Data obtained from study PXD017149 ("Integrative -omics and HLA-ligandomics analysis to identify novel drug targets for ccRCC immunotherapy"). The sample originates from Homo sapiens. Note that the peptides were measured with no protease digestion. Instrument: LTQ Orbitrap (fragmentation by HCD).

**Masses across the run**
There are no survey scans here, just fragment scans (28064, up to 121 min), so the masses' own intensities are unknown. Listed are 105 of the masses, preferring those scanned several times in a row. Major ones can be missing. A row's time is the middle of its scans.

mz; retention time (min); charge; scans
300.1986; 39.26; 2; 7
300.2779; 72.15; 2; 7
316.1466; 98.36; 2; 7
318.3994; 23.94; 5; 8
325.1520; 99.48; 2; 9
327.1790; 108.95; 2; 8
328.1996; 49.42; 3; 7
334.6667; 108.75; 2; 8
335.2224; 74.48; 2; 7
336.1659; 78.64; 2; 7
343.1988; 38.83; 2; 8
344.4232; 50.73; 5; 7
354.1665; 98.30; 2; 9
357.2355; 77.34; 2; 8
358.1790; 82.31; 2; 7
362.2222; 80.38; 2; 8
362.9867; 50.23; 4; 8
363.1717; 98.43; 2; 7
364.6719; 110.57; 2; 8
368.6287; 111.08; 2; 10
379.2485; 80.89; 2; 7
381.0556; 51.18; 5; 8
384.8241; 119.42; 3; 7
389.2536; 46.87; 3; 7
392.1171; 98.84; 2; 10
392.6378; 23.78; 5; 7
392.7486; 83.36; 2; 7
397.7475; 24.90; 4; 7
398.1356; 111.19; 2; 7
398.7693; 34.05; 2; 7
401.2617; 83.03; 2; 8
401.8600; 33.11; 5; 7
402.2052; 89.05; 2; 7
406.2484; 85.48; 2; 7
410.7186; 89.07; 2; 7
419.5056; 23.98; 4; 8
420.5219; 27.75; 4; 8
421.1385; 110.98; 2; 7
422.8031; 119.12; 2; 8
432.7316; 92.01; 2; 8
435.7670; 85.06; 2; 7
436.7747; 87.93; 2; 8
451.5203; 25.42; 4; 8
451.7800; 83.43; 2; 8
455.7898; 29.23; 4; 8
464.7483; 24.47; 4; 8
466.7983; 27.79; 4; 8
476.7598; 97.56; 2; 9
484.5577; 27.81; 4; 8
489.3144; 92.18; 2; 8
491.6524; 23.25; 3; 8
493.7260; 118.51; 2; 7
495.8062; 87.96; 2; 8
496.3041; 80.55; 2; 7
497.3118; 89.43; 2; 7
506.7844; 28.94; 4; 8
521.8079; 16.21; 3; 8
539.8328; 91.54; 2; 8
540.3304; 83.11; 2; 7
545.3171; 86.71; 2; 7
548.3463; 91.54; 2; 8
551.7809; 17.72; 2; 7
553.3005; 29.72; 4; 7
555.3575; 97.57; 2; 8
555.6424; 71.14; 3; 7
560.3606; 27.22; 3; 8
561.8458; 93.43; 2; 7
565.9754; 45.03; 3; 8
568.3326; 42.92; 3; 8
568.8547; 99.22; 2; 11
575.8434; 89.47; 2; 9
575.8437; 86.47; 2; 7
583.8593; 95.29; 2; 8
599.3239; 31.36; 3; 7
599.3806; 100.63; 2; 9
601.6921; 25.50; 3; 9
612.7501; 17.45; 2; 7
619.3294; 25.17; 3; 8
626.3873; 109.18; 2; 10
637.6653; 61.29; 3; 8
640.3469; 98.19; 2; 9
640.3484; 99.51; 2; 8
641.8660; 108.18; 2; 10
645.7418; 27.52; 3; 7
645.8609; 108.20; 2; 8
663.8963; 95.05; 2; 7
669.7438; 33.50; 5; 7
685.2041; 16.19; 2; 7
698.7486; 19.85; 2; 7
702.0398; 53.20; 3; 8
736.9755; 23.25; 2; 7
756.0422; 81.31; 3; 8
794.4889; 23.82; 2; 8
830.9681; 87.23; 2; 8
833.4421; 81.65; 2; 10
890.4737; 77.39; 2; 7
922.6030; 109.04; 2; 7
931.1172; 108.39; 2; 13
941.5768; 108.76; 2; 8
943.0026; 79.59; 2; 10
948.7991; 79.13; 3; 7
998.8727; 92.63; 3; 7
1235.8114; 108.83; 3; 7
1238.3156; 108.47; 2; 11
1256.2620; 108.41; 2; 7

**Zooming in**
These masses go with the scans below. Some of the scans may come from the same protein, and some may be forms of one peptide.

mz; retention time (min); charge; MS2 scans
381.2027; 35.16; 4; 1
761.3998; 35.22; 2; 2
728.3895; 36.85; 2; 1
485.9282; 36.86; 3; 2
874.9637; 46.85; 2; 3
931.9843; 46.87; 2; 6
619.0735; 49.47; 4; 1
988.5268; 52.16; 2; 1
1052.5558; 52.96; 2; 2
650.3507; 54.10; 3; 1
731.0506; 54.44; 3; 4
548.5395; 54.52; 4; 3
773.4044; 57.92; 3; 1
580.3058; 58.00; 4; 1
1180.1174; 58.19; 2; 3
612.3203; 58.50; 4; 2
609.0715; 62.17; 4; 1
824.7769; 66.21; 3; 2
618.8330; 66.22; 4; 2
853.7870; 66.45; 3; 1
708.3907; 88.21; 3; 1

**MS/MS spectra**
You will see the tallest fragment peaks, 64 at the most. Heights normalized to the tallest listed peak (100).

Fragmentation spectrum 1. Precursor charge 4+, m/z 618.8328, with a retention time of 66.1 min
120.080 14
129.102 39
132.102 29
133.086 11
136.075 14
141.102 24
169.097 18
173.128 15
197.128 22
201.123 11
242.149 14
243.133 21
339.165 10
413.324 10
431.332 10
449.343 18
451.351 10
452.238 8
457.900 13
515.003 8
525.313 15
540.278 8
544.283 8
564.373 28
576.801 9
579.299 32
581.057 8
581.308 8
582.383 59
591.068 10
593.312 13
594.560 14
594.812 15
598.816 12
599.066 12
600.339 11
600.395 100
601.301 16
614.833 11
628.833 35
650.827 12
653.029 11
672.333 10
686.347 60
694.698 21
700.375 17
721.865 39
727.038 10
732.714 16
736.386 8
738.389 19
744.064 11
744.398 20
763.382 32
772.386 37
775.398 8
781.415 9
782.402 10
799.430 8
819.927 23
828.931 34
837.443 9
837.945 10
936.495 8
Assignments: 132.102 y1, 169.097 b2, 525.313 b5, 579.299 b10^2+, 628.833 b11^2+, 686.347 b12^2+, 457.900 b12^3+, 721.865 b13^2+, 772.386 b14^2+, 828.931 b15^2+, 936.495 b17^2+, 700.375 b19^3+, 738.389 b20^3+, 242.149 y2-H2O, 243.133 y2-NH3, 799.430 y7-NH3, 763.382 b14-H2O^2+, 819.927 b15-H2O^2+, 141.102 a2, 173.128 SL-CO internal, 201.123 SL internal, 136.075 imm Y
Top candidate: APSLRPKDYEVDATLKSLNNQI - 0.99
Protein: Collagen alpha-2(I) chain (COL1A2, P08123)

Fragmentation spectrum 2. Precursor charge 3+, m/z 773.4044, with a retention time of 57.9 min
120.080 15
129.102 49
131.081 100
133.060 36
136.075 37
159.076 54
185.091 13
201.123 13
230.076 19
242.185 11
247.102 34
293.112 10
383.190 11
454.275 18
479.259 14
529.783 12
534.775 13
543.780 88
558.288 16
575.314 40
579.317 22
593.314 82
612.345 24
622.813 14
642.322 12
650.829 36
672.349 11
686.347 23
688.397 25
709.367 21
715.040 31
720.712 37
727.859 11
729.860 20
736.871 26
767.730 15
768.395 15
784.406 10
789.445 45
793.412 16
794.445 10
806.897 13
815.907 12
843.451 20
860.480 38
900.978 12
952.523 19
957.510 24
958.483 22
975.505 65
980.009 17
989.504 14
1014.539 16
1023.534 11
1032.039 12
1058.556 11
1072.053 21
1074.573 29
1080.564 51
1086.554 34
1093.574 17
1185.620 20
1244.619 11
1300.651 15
Assignments: 133.060 y1, 247.102 y2, 575.314 y5, 688.397 y6, 789.445 y7, 860.480 y8, 975.505 y9, 1074.573 y10, 1032.039 y18^2+, 1080.564 y19^2+, 720.712 y19^3+, 159.076 b2, 612.345 b6, 952.523 b9, 558.288 b10^2+, 1244.619 b11, 622.813 b11^2+, 672.349 b12^2+, 729.860 b13^2+, 815.907 b15^2+, 980.009 b18^2+, 1093.574 b20^2+, 230.076 y2-NH3, 843.451 y8-NH3, 958.483 y9-NH3, 1023.534 y18-NH3^2+, 1072.053 y19-NH3^2+, 806.897 b15-H2O^2+, 131.081 a2, 767.730 precursor-NH3^3+, 185.091 PS internal, 201.123 SL internal, 242.185 LK internal, 293.112 YE internal, 454.275 PSLR internal, 136.075 imm Y
Top candidate: SAPSLRPKDYEVDATLKSLNN - 0.99
Protein: Collagen alpha-2(I) chain (COL1A2, P08123)

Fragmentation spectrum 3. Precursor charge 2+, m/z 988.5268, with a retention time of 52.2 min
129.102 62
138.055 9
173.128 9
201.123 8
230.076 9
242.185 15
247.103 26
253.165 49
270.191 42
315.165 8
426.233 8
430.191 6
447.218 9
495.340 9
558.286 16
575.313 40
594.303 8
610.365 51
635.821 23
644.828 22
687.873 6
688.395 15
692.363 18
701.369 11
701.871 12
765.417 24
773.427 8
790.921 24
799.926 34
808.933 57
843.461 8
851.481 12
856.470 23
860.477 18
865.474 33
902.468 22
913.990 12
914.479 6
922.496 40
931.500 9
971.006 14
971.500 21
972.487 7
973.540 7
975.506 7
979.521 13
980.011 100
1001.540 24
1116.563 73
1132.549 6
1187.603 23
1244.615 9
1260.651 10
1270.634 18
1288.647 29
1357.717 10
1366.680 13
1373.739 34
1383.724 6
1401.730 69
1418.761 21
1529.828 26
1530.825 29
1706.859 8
Relative to scan 2, this peptide measures about 342.15 Da lighter. The peaks in common include scan 2's y2, y5, y6, y8 and y9. Shifted by that mass, divided by the ion's charge: that scan's b6 to 270.191 (b2 here), b9 to 610.365 (b5 here), b11 to 902.468 (b7 here), b15^2+ to 644.828 (b11^2+ here), b18^2+ to 808.933 (b14^2+ here).
Assignments: 247.103 y2, 447.218 y4, 575.313 y5, 688.395 y6, 860.477 y8, 975.506 y9, 1366.680 y12, 1706.859 y15, 270.191 b2, 495.340 b4, 610.365 b5, 773.427 b6, 902.468 b7, 1001.540 b8, 1116.563 b9, 1187.603 b10, 594.303 b10^2+, 1288.647 b11, 644.828 b11^2+, 1401.730 b12, 701.369 b12^2+, 1529.828 b13, 765.417 b13^2+, 808.933 b14^2+, 865.474 b15^2+, 922.496 b16^2+, 230.076 y2-NH3, 430.191 y4-NH3, 558.286 y5-NH3, 843.461 y8-NH3, 253.165 b2-NH3, 1270.634 b11-H2O, 635.821 b11-H2O^2+, 1383.724 b12-H2O, 692.363 b12-H2O^2+, 799.926 b14-H2O^2+, 856.470 b15-H2O^2+, 913.990 b16-NH3^2+, 973.540 a8, 1260.651 a11, 1373.739 a12, 979.521 precursor-H2O^2+, 980.011 precursor-NH3^2+, 173.128 SL-CO internal, 201.123 SL internal, 242.185 LK internal, 315.165 SLN internal, 701.871 b12^2+ 13C, 1530.825 b13 13C
Top candidate: LRPKDYEVDATLKSLNN - 0.99
Protein: Collagen alpha-2(I) chain (COL1A2, P08123)

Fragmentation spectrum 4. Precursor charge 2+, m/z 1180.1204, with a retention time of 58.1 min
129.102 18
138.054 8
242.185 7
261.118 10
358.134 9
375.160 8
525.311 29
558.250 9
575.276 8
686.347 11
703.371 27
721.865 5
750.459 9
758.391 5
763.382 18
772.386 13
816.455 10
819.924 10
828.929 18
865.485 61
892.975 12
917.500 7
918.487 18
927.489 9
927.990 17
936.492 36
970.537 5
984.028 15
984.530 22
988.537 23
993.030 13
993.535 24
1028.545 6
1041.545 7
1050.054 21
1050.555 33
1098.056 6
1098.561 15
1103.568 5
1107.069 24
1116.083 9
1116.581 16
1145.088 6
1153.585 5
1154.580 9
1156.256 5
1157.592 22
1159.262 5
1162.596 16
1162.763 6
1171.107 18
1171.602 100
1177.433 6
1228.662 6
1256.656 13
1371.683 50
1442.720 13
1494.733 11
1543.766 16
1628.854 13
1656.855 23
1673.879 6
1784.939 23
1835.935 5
Relative to scan 1, this peptide measures about 113.08 Da lighter. The peaks in common include scan 1's b5, b12^2+, b13^2+, b14^2+, b15^2+ and b17^2+.
Assignments: 261.118 y2, 375.160 y3, 575.276 y5, 703.371 y6, 816.455 y7, 917.500 y8, 988.537 y9, 1103.568 y10, 1494.733 y13, 525.311 b5, 750.459 b7, 865.485 b8, 1028.545 b9, 1157.592 b10, 1256.656 b11, 1371.683 b12, 686.347 b12^2+, 1442.720 b13, 721.865 b13^2+, 1543.766 b14, 772.386 b14^2+, 1656.855 b15, 828.929 b15^2+, 1784.939 b16, 892.975 b16^2+, 936.492 b17^2+, 993.030 b18^2+, 1050.054 b19^2+, 1107.069 b20^2+, 358.134 y3-NH3, 558.250 y5-NH3, 763.382 b14-H2O^2+, 819.924 b15-H2O^2+, 927.489 b17-H2O^2+, 984.028 b18-H2O^2+, 1041.545 b19-NH3^2+, 1098.561 b20-NH3^2+, 1228.662 a11, 1628.854 a15, 1171.107 precursor-H2O^2+, 1171.602 precursor-NH3^2+, 242.185 LK internal, 927.990 b17-H2O^2+ 13C, 984.530 b18-H2O^2+ 13C, 993.535 b18^2+ 13C, 1050.555 b19^2+ 13C
Top candidate: APSLRPKDYEVDATLKSLNNQ - 0.99
Protein: Collagen alpha-2(I) chain (COL1A2, P08123)

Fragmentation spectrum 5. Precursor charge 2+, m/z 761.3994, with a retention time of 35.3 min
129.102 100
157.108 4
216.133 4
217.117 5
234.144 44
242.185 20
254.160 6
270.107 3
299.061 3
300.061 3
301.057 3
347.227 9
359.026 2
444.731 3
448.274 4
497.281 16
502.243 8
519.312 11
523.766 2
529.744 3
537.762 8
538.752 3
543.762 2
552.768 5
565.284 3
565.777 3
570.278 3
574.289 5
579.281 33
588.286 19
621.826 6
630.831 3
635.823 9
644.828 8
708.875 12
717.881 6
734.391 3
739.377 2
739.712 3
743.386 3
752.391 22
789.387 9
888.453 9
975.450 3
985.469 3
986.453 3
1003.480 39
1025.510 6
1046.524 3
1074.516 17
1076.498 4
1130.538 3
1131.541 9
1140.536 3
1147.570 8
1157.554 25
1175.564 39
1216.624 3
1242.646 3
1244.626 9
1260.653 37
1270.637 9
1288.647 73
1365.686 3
Assignments: 234.144 y2, 347.227 y3, 448.274 y4, 519.312 y5, 1025.510 y9, 1140.536 y10, 1365.686 y12, 254.160 b2, 497.281 b4, 789.387 b6, 888.453 b7, 444.731 b7^2+, 1003.480 b8, 502.243 b8^2+, 1074.516 b9, 537.762 b9^2+, 1175.564 b10, 588.286 b10^2+, 1288.647 b11, 644.828 b11^2+, 708.875 b12^2+, 216.133 y2-H2O, 217.117 y2-NH3, 985.469 b8-H2O, 986.453 b8-NH3, 1157.554 b10-H2O, 579.281 b10-H2O^2+, 1270.637 b11-H2O, 635.823 b11-H2O^2+, 1046.524 a9, 1147.570 a10, 1260.653 a11, 752.391 precursor-H2O^2+, 242.185 LK internal
Top candidate: RPKDYEVDATLKS - 0.99
Protein: Collagen alpha-2(I) chain (COL1A2, P08123)

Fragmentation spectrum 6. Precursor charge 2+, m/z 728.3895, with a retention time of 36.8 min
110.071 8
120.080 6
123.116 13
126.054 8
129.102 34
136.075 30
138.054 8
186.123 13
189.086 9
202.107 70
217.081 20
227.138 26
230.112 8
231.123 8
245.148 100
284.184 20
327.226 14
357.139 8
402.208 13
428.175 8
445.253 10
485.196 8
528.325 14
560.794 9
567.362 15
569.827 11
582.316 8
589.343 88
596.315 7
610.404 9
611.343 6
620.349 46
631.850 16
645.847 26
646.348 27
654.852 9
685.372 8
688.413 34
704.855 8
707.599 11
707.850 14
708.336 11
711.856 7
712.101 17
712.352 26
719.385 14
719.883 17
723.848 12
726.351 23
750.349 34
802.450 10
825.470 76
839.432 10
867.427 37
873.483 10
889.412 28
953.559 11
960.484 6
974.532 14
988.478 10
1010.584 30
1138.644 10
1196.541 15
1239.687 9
Assignments: 589.343 y5, 688.413 y6, 825.470 y7, 953.559 y8, 1010.584 y9, 1138.644 y11, 569.827 y11^2+, 1239.687 y12, 620.349 y12^2+, 217.081 b2, 867.427 b9, 560.794 b11^2+, 596.315 b12^2+, 645.847 b13^2+, 611.343 y12-H2O^2+, 357.139 b4-H2O, 428.175 b5-H2O, 485.196 b6-H2O, 750.349 b8-H2O, 189.086 a2, 839.432 a9, 719.385 precursor-H2O^2+, 186.123 GK internal, 230.112 TGA internal, 110.071 imm H, 120.080 imm F, 646.348 b13^2+ 13C, 719.883 precursor-H2O^2+ 13C
Top candidate: SETGAGKHVPRAVF - 0.99
Protein: Tubulin alpha-1A chain (TUBA1A, Q71U36) (or a close relative)

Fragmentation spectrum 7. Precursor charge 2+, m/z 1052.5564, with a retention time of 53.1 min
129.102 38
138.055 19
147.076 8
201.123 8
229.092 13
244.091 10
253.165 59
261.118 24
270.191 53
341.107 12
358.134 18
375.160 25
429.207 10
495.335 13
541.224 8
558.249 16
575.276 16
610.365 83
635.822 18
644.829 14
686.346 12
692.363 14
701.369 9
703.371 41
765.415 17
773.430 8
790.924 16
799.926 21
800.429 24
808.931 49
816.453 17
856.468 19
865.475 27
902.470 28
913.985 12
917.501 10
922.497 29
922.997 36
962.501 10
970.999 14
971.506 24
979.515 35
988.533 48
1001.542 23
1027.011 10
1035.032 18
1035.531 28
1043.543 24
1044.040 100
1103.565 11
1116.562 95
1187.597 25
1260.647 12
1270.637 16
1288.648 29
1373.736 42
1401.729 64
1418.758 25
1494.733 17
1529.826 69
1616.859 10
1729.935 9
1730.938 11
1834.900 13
Compared with scan 3, this peptide measures about 128.06 Da heavier. Shared peaks include that scan's b11^2+, b12, b12^2+, b13, b13^2+, b14^2+, b15^2+ and b16^2+. Shifted by that mass: scan 3's y2 to 375.160 (y3 here), y4 to 575.276 (y5 here), y5 to 703.371 (y6 here), y6 to 816.453 (y7 here), y8 to 988.533 (y9 here).
Assignments: 147.076 y1, 261.118 y2, 375.160 y3, 575.276 y5, 703.371 y6, 816.453 y7, 917.501 y8, 988.533 y9, 1103.565 y10, 1494.733 y13, 1834.900 y16, 270.191 b2, 495.335 b4, 610.365 b5, 773.430 b6, 902.470 b7, 1001.542 b8, 1116.562 b9, 1187.597 b10, 1288.648 b11, 644.829 b11^2+, 1401.729 b12, 701.369 b12^2+, 1529.826 b13, 765.415 b13^2+, 1616.859 b14, 808.931 b14^2+, 1729.935 b15, 865.475 b15^2+, 922.497 b16^2+, 979.515 b17^2+, 244.091 y2-NH3, 358.134 y3-NH3, 558.249 y5-NH3, 686.346 y6-NH3, 971.506 y9-NH3, 253.165 b2-NH3, 1270.637 b11-H2O, 635.822 b11-H2O^2+, 692.363 b12-H2O^2+, 799.926 b14-H2O^2+, 856.468 b15-H2O^2+, 913.985 b16-NH3^2+, 970.999 b17-NH3^2+, 1260.647 a11, 1373.736 a12, 1043.543 precursor-H2O^2+, 1044.040 precursor-NH3^2+, 201.123 SL internal, 229.092 NN internal, 429.207 SLNN internal, 800.429 b14-H2O^2+ 13C, 922.997 b16^2+ 13C, 1730.938 b15 13C
Top candidate: LRPKDYEVDATLKSLNNQ - 0.99
Protein: Collagen alpha-2(I) chain (COL1A2, P08123)

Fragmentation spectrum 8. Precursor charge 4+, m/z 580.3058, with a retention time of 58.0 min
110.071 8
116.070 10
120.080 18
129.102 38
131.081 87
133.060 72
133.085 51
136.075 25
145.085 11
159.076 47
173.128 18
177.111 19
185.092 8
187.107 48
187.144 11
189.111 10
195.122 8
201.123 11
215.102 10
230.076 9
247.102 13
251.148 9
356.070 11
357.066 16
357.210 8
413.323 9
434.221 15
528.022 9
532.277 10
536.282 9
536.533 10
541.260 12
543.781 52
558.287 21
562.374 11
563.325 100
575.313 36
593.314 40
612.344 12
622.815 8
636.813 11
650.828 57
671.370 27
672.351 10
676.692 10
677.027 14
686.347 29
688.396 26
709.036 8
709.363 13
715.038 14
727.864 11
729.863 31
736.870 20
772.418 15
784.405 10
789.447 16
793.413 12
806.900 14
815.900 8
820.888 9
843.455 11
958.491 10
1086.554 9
Same neutral mass as scan 2, at another charge and at about the same time. Shared peaks include scan 2's b12^2+, b13^2+, b15^2+, y1, y2, y5, y6 and y7.
Assignments: 133.060 y1, 247.102 y2, 575.313 y5, 688.396 y6, 789.447 y7, 159.076 b2, 612.344 b6, 622.815 b11^2+, 672.351 b12^2+, 729.863 b13^2+, 815.900 b15^2+, 230.076 y2-NH3, 671.370 y6-NH3, 772.418 y7-NH3, 843.455 y8-NH3, 806.900 b15-H2O^2+, 131.081 a2, 173.128 SL-CO internal, 185.092 PS internal, 187.107 VD-CO internal, 201.123 SL internal, 215.102 VD internal, 136.075 imm Y
Top candidate: SAPSLRPKDYEVDATLKSLNN - 0.99
Protein: Collagen alpha-2(I) chain (COL1A2, P08123)

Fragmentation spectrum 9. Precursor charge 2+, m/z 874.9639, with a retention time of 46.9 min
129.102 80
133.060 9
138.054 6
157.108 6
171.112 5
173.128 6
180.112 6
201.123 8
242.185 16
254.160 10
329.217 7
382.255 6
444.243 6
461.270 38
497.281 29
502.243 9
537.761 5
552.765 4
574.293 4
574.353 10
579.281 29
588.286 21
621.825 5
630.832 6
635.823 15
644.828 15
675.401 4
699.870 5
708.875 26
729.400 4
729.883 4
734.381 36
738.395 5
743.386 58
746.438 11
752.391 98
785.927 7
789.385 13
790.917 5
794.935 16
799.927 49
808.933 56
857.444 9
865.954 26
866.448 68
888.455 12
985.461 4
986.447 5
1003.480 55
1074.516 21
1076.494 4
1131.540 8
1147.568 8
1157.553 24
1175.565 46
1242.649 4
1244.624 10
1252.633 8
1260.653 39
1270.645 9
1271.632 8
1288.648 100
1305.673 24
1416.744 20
Relative to scan 5, this peptide measures about 227.13 Da heavier. Shared peaks include scan 5's b8^2+, b9, b9^2+, b10, b10^2+, b11, b11^2+ and b12^2+. Shifted by that mass: scan 5's y2 to 461.270 (y4 here), y3 to 574.353 (y5 here), y4 to 675.401 (y6 here), y5 to 746.438 (y7 here), y9 to 1252.633 (y11 here).
Assignments: 133.060 y1, 461.270 y4, 574.353 y5, 675.401 y6, 746.438 y7, 1252.633 y11, 254.160 b2, 382.255 b3, 497.281 b4, 789.385 b6, 888.455 b7, 1003.480 b8, 502.243 b8^2+, 1074.516 b9, 537.761 b9^2+, 1175.565 b10, 588.286 b10^2+, 1288.648 b11, 644.828 b11^2+, 1416.744 b12, 708.875 b12^2+, 752.391 b13^2+, 808.933 b14^2+, 444.243 y4-NH3, 985.461 b8-H2O, 986.447 b8-NH3, 1157.553 b10-H2O, 579.281 b10-H2O^2+, 1270.645 b11-H2O, 1271.632 b11-NH3, 635.823 b11-H2O^2+, 699.870 b12-H2O^2+, 743.386 b13-H2O^2+, 799.927 b14-H2O^2+, 1147.568 a10, 1260.653 a11, 865.954 precursor-H2O^2+, 866.448 precursor-NH3^2+, 173.128 SL-CO internal, 201.123 SL internal, 242.185 LK internal, 329.217 LKS internal
Top candidate: RPKDYEVDATLKSLN - 0.99
Protein: Collagen alpha-2(I) chain (COL1A2, P08123)

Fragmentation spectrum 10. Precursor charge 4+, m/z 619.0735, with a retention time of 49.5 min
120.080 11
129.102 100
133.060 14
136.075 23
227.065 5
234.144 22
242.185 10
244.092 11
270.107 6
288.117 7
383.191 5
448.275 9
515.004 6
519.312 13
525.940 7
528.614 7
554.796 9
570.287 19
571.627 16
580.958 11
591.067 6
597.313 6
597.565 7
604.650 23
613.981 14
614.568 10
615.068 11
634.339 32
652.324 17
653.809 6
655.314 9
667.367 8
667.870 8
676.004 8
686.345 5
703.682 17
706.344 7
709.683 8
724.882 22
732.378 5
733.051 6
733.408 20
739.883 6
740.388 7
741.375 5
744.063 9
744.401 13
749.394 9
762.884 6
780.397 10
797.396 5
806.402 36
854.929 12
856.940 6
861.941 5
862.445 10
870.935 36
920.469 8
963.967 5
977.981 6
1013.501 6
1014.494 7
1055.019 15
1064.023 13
Against scan 5, the neutral mass is about 951.48 Da heavier. The peaks in common include that scan's y2, y4 and y5. Shifted by that mass, divided by the ion's charge: that scan's b7^2+ to 920.469 (b16^2+ here), b8^2+ to 977.981 (b17^2+ here), b9^2+ to 1013.501 (b18^2+ here), b10^2+ to 1064.023 (b19^2+ here).
Assignments: 234.144 y2, 448.275 y4, 519.312 y5, 634.339 y6, 733.408 y7, 862.445 y8, 744.063 y20^3+, 244.092 b2, 655.314 b6, 554.796 b10^2+, 667.367 b12^2+, 724.882 b13^2+, 870.935 b15^2+, 580.958 b15^3+, 920.469 b16^2+, 613.981 b16^3+, 977.981 b17^2+, 652.324 b17^3+, 1013.501 b18^2+, 676.004 b18^3+, 1064.023 b19^2+, 709.683 b19^3+, 227.065 b2-NH3, 1055.019 b19-H2O^2+, 614.568 precursor-H2O^4+, 242.185 LK internal, 270.107 DAT-H2O internal, 288.117 DAT internal, 136.075 imm Y, 667.870 b12^2+ 13C, 744.401 y20^3+ 13C
Top candidate: DQPRSAPSLRPKDYEVDATLKS - 0.99
Protein: Collagen alpha-2(I) chain (COL1A2, P08123)

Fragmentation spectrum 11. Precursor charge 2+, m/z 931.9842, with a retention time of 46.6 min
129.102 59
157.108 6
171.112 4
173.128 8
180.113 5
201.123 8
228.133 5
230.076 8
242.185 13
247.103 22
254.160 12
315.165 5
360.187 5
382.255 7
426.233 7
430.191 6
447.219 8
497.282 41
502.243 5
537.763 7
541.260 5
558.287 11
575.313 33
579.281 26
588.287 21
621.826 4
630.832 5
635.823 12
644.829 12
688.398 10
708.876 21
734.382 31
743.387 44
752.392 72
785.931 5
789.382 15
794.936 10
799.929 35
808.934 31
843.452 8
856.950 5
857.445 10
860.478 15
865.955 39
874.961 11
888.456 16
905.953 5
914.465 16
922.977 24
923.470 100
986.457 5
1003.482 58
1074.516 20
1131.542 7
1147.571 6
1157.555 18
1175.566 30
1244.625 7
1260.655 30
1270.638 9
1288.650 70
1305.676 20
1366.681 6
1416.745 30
Against scan 3, this peptide measures about 113.09 Da lighter. The peaks in common include scan 3's y2, y4, y5, y6, y8 and y12. Moved by the same mass: that scan's b4 to 382.255 (b3 here), b5 to 497.282 (b4 here), b7 to 789.382 (b6 here), b8 to 888.456 (b7 here), b9 to 1003.482 (b8 here).
Assignments: 247.103 y2, 360.187 y3, 447.219 y4, 575.313 y5, 688.398 y6, 860.478 y8, 1366.681 y12, 254.160 b2, 382.255 b3, 497.282 b4, 789.382 b6, 888.456 b7, 1003.482 b8, 502.243 b8^2+, 1074.516 b9, 537.763 b9^2+, 1175.566 b10, 588.287 b10^2+, 1288.650 b11, 644.829 b11^2+, 1416.745 b12, 708.876 b12^2+, 752.392 b13^2+, 808.934 b14^2+, 865.955 b15^2+, 230.076 y2-NH3, 430.191 y4-NH3, 558.287 y5-NH3, 843.452 y8-NH3, 986.457 b8-NH3, 1157.555 b10-H2O, 579.281 b10-H2O^2+, 1270.638 b11-H2O, 635.823 b11-H2O^2+, 743.387 b13-H2O^2+, 799.929 b14-H2O^2+, 856.950 b15-H2O^2+, 857.445 b15-NH3^2+, 1147.571 a10, 1260.655 a11, 922.977 precursor-H2O^2+, 923.470 precursor-NH3^2+, 173.128 SL-CO internal, 201.123 SL internal, 228.133 LN internal, 242.185 LK internal, 315.165 SLN internal
Top candidate: RPKDYEVDATLKSLNN - 0.99
Protein: Collagen alpha-2(I) chain (COL1A2, P08123)

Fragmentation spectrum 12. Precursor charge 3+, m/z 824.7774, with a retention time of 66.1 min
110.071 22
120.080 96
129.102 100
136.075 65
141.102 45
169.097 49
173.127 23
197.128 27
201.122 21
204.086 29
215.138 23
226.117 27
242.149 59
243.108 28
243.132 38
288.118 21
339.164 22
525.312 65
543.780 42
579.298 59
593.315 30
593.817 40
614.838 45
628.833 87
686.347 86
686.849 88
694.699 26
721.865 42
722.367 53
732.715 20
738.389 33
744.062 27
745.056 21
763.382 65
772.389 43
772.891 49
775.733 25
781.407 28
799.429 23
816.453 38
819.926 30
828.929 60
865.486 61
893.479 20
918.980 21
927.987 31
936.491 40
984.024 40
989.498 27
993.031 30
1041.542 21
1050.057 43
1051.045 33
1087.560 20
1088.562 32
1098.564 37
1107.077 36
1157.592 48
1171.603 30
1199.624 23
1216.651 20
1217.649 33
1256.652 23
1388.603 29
Same neutral mass as scan 1, in a different charge state and at about the same time. The peaks in common include that scan's b5, b10^2+, b11^2+, b12^2+, b13^2+, b14^2+, b15^2+ and b17^2+.
Assignments: 816.453 y7, 1216.651 y11, 169.097 b2, 525.312 b5, 865.486 b8, 1157.592 b10, 579.298 b10^2+, 1256.652 b11, 628.833 b11^2+, 686.347 b12^2+, 721.865 b13^2+, 772.389 b14^2+, 828.929 b15^2+, 936.491 b17^2+, 993.031 b18^2+, 1050.057 b19^2+, 1107.077 b20^2+, 242.149 y2-H2O, 243.132 y2-NH3, 799.429 y7-NH3, 1199.624 y11-NH3, 763.382 b14-H2O^2+, 819.926 b15-H2O^2+, 927.987 b17-NH3^2+, 984.024 b18-H2O^2+, 1041.542 b19-NH3^2+, 1098.564 b20-NH3^2+, 141.102 a2, 173.127 SL-CO internal, 197.128 TL-H2O internal, 201.122 SL internal, 215.138 TL internal, 243.108 NQ internal, 288.118 DAT internal, 136.075 imm Y, 686.849 b12^2+ 13C, 722.367 b13^2+ 13C, 772.891 b14^2+ 13C
Top candidate: APSLRPKDYEVDATLKSLNNQI - 0.99
Protein: Collagen alpha-2(I) chain (COL1A2, P08123)

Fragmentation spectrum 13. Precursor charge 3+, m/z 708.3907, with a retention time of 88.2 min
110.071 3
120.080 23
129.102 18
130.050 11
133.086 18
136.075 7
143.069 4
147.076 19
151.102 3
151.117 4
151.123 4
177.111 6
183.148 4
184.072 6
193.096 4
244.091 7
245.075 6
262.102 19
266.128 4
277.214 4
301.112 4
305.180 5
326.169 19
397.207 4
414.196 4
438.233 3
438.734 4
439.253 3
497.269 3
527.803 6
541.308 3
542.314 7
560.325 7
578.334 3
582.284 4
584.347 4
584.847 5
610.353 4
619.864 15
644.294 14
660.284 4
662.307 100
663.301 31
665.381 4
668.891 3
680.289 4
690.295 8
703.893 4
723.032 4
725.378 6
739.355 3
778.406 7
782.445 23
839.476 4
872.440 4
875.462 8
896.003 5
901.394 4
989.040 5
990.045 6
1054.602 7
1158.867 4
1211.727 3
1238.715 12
Assignments: 147.076 y1, 262.102 y2, 1054.602 b9, 527.803 b9^2+, 584.347 b10^2+, 1238.715 b11, 619.864 b11^2+, 782.445 b14^2+, 896.003 b17^2+, 989.040 b19^2+, 130.050 y1-NH3, 244.091 y2-H2O, 245.075 y2-NH3, 301.112 GGAD internal, 326.169 PLD internal, 397.207 DIAP internal, 439.253 PLDI internal, 120.080 imm F, 584.847 b10^2+ 13C
Top candidate: KPSRLPFLDIAPLDIGGADQ - 0.90
Protein: Collagen alpha-2(I) chain (COL1A2, P08123)

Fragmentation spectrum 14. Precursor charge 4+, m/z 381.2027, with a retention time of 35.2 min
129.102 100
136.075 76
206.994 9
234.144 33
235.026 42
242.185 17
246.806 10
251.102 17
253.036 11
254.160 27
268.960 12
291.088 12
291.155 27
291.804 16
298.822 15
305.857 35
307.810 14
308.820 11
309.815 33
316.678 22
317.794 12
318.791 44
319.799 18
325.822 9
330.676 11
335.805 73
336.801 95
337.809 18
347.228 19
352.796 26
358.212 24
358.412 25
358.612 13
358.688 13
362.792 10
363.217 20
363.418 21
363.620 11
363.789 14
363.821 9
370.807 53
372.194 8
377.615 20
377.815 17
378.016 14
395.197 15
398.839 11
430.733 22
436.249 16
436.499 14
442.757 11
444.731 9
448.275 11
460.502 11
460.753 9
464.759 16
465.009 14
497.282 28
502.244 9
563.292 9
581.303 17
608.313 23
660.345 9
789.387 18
The same neutral mass as scan 5, at another charge and at about the same time. The peaks in common include scan 5's b2, b4, b6, b7^2+, b8^2+, y2, y3 and y4.
Assignments: 234.144 y2, 347.228 y3, 448.275 y4, 254.160 b2, 497.282 b4, 660.345 b5, 330.676 b5^2+, 789.387 b6, 395.197 b6^2+, 444.731 b7^2+, 502.244 b8^2+, 136.075 imm Y
Top candidate: RPKDYEVDATLKS - 0.99
Protein: Collagen alpha-2(I) chain (COL1A2, P08123)

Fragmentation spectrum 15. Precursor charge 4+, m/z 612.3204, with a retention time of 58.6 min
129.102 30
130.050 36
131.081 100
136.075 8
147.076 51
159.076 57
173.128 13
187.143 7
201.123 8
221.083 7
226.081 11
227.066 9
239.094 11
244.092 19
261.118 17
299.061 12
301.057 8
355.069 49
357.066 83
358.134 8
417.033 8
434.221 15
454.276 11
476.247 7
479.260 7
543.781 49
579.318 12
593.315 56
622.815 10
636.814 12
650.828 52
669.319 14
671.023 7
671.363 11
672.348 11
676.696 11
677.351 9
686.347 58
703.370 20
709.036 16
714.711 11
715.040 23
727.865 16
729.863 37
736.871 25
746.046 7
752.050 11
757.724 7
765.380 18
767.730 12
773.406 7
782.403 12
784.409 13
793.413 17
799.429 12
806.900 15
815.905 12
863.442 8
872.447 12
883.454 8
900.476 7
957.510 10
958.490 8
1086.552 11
Relative to scan 4, the neutral mass is about 87.03 Da heavier. The peaks in common include scan 4's y2 and y6. Moved by the same mass, divided by the ion's charge: scan 4's b12^2+ to 729.863 (b13^2+ here), b13^2+ to 765.380 (b14^2+ here), b14^2+ to 815.905 (b15^2+ here), b15^2+ to 872.447 (b16^2+ here).
Assignments: 147.076 y1, 261.118 y2, 703.370 y6, 159.076 b2, 622.815 b11^2+, 672.348 b12^2+, 729.863 b13^2+, 765.380 b14^2+, 815.905 b15^2+, 872.447 b16^2+, 130.050 y1-NH3, 244.092 y2-NH3, 358.134 y3-NH3, 686.347 y6-NH3, 799.429 y7-NH3, 900.476 y8-NH3, 806.900 b15-H2O^2+, 863.442 b16-H2O^2+, 131.081 a2, 173.128 SL-CO internal, 201.123 SL internal, 454.276 PSLR internal, 136.075 imm Y
Top candidate: SAPSLRPKDYEVDATLKSLNNQ - 0.90
Protein: Collagen alpha-2(I) chain (COL1A2, P08123)

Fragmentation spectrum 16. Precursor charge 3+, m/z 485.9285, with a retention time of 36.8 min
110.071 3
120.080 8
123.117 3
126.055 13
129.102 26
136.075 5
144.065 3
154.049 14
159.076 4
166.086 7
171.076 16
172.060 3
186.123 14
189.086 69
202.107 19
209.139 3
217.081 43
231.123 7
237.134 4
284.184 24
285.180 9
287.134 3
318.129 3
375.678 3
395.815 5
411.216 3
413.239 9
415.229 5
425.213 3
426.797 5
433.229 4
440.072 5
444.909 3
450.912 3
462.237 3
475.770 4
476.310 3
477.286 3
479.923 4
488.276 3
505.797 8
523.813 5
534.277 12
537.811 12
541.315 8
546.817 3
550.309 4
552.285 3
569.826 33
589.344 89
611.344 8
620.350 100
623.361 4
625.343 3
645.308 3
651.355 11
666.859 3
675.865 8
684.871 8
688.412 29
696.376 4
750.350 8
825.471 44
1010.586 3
The same neutral mass as scan 6, at another charge and at about the same time. Shared peaks include scan 6's b2, y5, y6, y7, y9, y11^2+ and y12^2+.
Assignments: 166.086 y1, 589.344 y5, 688.412 y6, 825.471 y7, 413.239 y7^2+, 477.286 y8^2+, 1010.586 y9, 505.797 y9^2+, 541.315 y10^2+, 569.826 y11^2+, 620.350 y12^2+, 684.871 y13^2+, 217.081 b2, 318.129 b3, 611.344 y12-H2O^2+, 675.865 y13-H2O^2+, 750.350 b8-H2O, 375.678 b8-H2O^2+, 425.213 b9-H2O^2+, 552.285 b11-NH3^2+, 189.086 a2, 479.923 precursor-H2O^3+, 159.076 TG internal, 186.123 GK internal, 209.139 HV-CO internal, 237.134 HV internal, 287.134 TGAG internal, 110.071 imm H, 120.080 imm F
Top candidate: SETGAGKHVPRAVF - 0.99
Protein: Tubulin alpha-1A chain (TUBA1A, Q71U36) (or a close relative)

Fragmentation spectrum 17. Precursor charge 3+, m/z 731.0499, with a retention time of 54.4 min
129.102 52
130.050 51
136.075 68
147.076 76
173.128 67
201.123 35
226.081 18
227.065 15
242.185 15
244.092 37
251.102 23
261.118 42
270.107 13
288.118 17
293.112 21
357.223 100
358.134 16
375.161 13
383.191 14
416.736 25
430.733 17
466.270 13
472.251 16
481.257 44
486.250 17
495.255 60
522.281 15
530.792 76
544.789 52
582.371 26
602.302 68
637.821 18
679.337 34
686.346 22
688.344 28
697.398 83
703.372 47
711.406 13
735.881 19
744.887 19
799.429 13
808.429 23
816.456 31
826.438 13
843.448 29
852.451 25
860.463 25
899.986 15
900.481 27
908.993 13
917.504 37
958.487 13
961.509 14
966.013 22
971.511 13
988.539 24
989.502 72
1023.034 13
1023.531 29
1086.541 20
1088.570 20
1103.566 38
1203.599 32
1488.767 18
Against scan 7, this peptide measures about 87.03 Da heavier. Shared peaks include that scan's y1, y2, y3, y6, y7, y8, y9 and y10. Moved by the same mass: that scan's b2 to 357.223 (b3 here), b4 to 582.371 (b5 here), b5 to 697.398 (b6 here), b6 to 860.463 (b7 here), b7 to 989.502 (b8 here).
Assignments: 147.076 y1, 261.118 y2, 375.161 y3, 703.372 y6, 816.456 y7, 917.504 y8, 988.539 y9, 1103.566 y10, 201.123 b2, 357.223 b3, 582.371 b5, 697.398 b6, 860.463 b7, 430.733 b7^2+, 989.502 b8, 495.255 b8^2+, 1088.570 b9, 544.789 b9^2+, 1203.599 b10, 602.302 b10^2+, 637.821 b11^2+, 688.344 b12^2+, 1488.767 b13, 744.887 b13^2+, 852.451 b15^2+, 908.993 b16^2+, 966.013 b17^2+, 1023.034 b18^2+, 130.050 y1-NH3, 244.092 y2-NH3, 358.134 y3-NH3, 686.346 y6-NH3, 799.429 y7-NH3, 900.481 y8-NH3, 1086.541 y10-NH3, 486.250 b8-H2O^2+, 679.337 b12-H2O^2+, 735.881 b13-H2O^2+, 899.986 b16-H2O^2+, 173.128 a2, 961.509 a8, 242.185 LK internal, 270.107 DAT-H2O internal, 288.118 DAT internal, 293.112 YE internal, 136.075 imm Y, 1023.531 b18^2+ 13C
Top candidate: SLRPKDYEVDATLKSLNNQ - 0.99
Protein: Collagen alpha-2(I) chain (COL1A2, P08123)

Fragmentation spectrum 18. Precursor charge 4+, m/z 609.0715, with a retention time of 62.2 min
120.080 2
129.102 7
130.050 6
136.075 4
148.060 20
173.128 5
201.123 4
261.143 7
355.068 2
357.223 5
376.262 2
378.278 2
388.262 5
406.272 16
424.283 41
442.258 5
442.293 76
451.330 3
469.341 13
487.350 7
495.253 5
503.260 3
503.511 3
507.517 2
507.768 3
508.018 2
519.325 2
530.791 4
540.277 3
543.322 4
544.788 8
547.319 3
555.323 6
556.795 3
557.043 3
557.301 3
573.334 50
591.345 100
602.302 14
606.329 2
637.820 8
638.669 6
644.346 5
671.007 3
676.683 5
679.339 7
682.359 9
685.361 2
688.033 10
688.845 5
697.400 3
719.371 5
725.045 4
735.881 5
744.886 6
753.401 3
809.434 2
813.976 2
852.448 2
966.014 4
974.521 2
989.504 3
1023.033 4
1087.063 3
Relative to scan 17, this peptide measures about 242.13 Da heavier. Shared peaks include scan 17's b8^2+, b9^2+, b10^2+, b11^2+, b13^2+, b15^2+, b17^2+ and b18^2+.
Assignments: 148.060 y1, 261.143 y2, 201.123 b2, 357.223 b3, 697.400 b6, 989.504 b8, 495.253 b8^2+, 544.788 b9^2+, 602.302 b10^2+, 637.820 b11^2+, 744.886 b13^2+, 852.448 b15^2+, 606.329 b16^3+, 966.014 b17^2+, 644.346 b17^3+, 1023.033 b18^2+, 682.359 b18^3+, 1087.063 b19^2+, 725.045 b19^3+, 130.050 y1-H2O, 679.339 b12-H2O^2+, 735.881 b13-H2O^2+, 173.128 a2, 136.075 imm Y
Top candidate: SLRPKDYEVDATLKSLNNQIE - 0.99
Protein: Collagen alpha-2(I) chain (COL1A2, P08123)

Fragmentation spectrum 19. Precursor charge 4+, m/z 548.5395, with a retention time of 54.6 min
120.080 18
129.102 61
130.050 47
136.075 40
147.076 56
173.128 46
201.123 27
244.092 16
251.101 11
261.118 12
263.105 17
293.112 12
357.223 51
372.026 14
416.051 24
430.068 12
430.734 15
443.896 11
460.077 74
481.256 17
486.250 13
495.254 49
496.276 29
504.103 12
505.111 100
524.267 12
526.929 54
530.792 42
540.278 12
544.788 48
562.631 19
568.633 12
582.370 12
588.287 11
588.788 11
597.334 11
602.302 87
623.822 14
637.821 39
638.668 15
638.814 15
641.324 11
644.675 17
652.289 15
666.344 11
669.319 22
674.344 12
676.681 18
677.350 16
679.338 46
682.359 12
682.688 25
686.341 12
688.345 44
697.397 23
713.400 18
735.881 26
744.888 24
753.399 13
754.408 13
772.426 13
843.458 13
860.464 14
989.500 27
The same neutral mass as scan 17, at another charge and at about the same time. Recurring here: scan 17's b8^2+, b9^2+, b10^2+, b11^2+, b12^2+, b13^2+, y1 and y2.
Assignments: 147.076 y1, 261.118 y2, 666.344 y12^2+, 201.123 b2, 357.223 b3, 582.370 b5, 697.397 b6, 860.464 b7, 430.734 b7^2+, 989.500 b8, 495.254 b8^2+, 544.788 b9^2+, 602.302 b10^2+, 637.821 b11^2+, 688.345 b12^2+, 744.888 b13^2+, 568.633 b15^3+, 682.359 b18^3+, 130.050 y1-NH3, 244.092 y2-NH3, 686.341 y6-NH3, 486.250 b8-H2O^2+, 679.338 b12-H2O^2+, 735.881 b13-H2O^2+, 173.128 a2, 293.112 YE internal, 136.075 imm Y, 682.688 b18^3+ 13C
Top candidate: SLRPKDYEVDATLKSLNNQ - 0.99
Protein: Collagen alpha-2(I) chain (COL1A2, P08123)

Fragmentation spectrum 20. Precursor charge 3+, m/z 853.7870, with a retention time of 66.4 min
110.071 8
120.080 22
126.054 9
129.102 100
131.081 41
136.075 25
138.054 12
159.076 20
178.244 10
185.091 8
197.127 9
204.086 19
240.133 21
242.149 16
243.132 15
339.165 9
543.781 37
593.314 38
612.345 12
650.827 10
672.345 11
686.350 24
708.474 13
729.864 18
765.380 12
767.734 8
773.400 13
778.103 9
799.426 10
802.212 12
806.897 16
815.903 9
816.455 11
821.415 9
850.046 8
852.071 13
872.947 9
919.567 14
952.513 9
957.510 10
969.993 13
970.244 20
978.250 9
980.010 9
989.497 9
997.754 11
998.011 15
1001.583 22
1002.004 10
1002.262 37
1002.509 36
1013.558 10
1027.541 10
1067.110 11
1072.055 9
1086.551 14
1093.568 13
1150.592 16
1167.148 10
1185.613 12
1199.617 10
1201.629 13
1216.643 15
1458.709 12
Compared with scan 12, the neutral mass is about 87.03 Da heavier. The peaks in common include scan 12's y7 and y11. Moved by the same mass, divided by the ion's charge: scan 12's b5 to 612.345 (b6 here), b8 to 952.513 (b9 here), b11^2+ to 672.345 (b12^2+ here), b12^2+ to 729.864 (b13^2+ here), b13^2+ to 765.380 (b14^2+ here).
Assignments: 816.455 y7, 1216.643 y11, 159.076 b2, 612.345 b6, 952.513 b9, 672.345 b12^2+, 1458.709 b13, 729.864 b13^2+, 765.380 b14^2+, 815.903 b15^2+, 980.010 b18^2+, 1093.568 b20^2+, 1150.592 b21^2+, 242.149 y2-H2O, 243.132 y2-NH3, 799.426 y7-NH3, 1013.558 y9-NH3, 1199.617 y11-NH3, 806.897 b15-H2O^2+, 1027.541 b19-H2O^2+, 131.081 a2, 136.075 imm Y
Top candidate: SAPSLRPKDYEVDATLKSLNNQI - 0.99
Protein: Collagen alpha-2(I) chain (COL1A2, P08123)

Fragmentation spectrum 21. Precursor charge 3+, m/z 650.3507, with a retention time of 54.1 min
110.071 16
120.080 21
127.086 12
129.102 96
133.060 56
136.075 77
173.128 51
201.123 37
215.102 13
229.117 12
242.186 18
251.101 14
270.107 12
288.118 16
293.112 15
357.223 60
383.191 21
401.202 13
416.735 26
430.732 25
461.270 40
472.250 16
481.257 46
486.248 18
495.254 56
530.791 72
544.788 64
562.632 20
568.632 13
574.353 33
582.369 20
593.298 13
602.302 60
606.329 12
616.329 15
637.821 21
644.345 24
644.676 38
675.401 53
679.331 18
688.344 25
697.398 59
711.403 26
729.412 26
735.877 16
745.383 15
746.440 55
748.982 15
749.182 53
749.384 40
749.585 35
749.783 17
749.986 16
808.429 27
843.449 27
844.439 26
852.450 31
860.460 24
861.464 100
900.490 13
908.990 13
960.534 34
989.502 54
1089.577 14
Compared with scan 9, the neutral mass is about 200.12 Da heavier. The peaks in common include that scan's y1, y4, y5, y6 and y7. Moved by the same mass, divided by the ion's charge: that scan's b3 to 582.369 (b5 here), b4 to 697.398 (b6 here), b6 to 989.502 (b8 here), b8^2+ to 602.302 (b10^2+ here), b9^2+ to 637.821 (b11^2+ here).
Assignments: 133.060 y1, 461.270 y4, 574.353 y5, 675.401 y6, 746.440 y7, 861.464 y8, 960.534 y9, 1089.577 y10, 201.123 b2, 357.223 b3, 582.369 b5, 697.398 b6, 860.460 b7, 430.732 b7^2+, 989.502 b8, 495.254 b8^2+, 544.788 b9^2+, 602.302 b10^2+, 637.821 b11^2+, 688.344 b12^2+, 852.450 b15^2+, 908.990 b16^2+, 229.117 y2-NH3, 729.412 y7-NH3, 844.439 y8-NH3, 486.248 b8-H2O^2+, 593.298 b10-H2O^2+, 735.877 b13-H2O^2+, 173.128 a2, 644.345 precursor-H2O^3+, 644.676 precursor-NH3^3+, 215.102 VD internal, 242.186 LK internal, 270.107 DAT-H2O internal, 288.118 DAT internal, 293.112 YE internal, 401.202 DATL internal, 136.075 imm Y
Top candidate: SLRPKDYEVDATLKSLN - 0.99
Protein: Collagen alpha-2(I) chain (COL1A2, P08123)

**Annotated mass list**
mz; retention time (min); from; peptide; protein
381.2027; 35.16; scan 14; RPKDYEVDATLKS; COL1A2
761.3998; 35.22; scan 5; RPKDYEVDATLKS; COL1A2
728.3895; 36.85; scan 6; SETGAGKHVPRAVF; TUBA1A (or a close relative)
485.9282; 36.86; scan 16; SETGAGKHVPRAVF; TUBA1A (or a close relative)
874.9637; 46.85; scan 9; RPKDYEVDATLKSLN; COL1A2
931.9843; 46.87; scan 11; RPKDYEVDATLKSLNN; COL1A2
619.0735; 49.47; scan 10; DQPRSAPSLRPKDYEVDATLKS; COL1A2
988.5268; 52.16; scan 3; LRPKDYEVDATLKSLNN; COL1A2
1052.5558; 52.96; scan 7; LRPKDYEVDATLKSLNNQ; COL1A2
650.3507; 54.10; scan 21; SLRPKDYEVDATLKSLN; COL1A2
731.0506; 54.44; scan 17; SLRPKDYEVDATLKSLNNQ; COL1A2
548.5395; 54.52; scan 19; SLRPKDYEVDATLKSLNNQ; COL1A2
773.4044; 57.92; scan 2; SAPSLRPKDYEVDATLKSLNN; COL1A2
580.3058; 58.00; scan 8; SAPSLRPKDYEVDATLKSLNN; COL1A2
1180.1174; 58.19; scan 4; APSLRPKDYEVDATLKSLNNQ; COL1A2
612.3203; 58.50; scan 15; SAPSLRPKDYEVDATLKSLNNQ; COL1A2
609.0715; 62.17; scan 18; SLRPKDYEVDATLKSLNNQIE; COL1A2
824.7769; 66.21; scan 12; APSLRPKDYEVDATLKSLNNQI; COL1A2
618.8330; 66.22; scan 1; APSLRPKDYEVDATLKSLNNQI; COL1A2
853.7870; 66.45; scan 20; SAPSLRPKDYEVDATLKSLNNQI; COL1A2
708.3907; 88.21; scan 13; KPSRLPFLDIAPLDIGGADQ; COL1A2

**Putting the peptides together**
- Scans 1, 2, 3, 4, 5, 7, 8, 9, 10, 11, 12, 13, 14, 15, 17, 18, 19, 20 and 21: 15 peptides of Collagen alpha-2(I) chain (COL1A2, P08123). These scans cover residues 1120-1147 and 1335-1354 of its 1366 residues.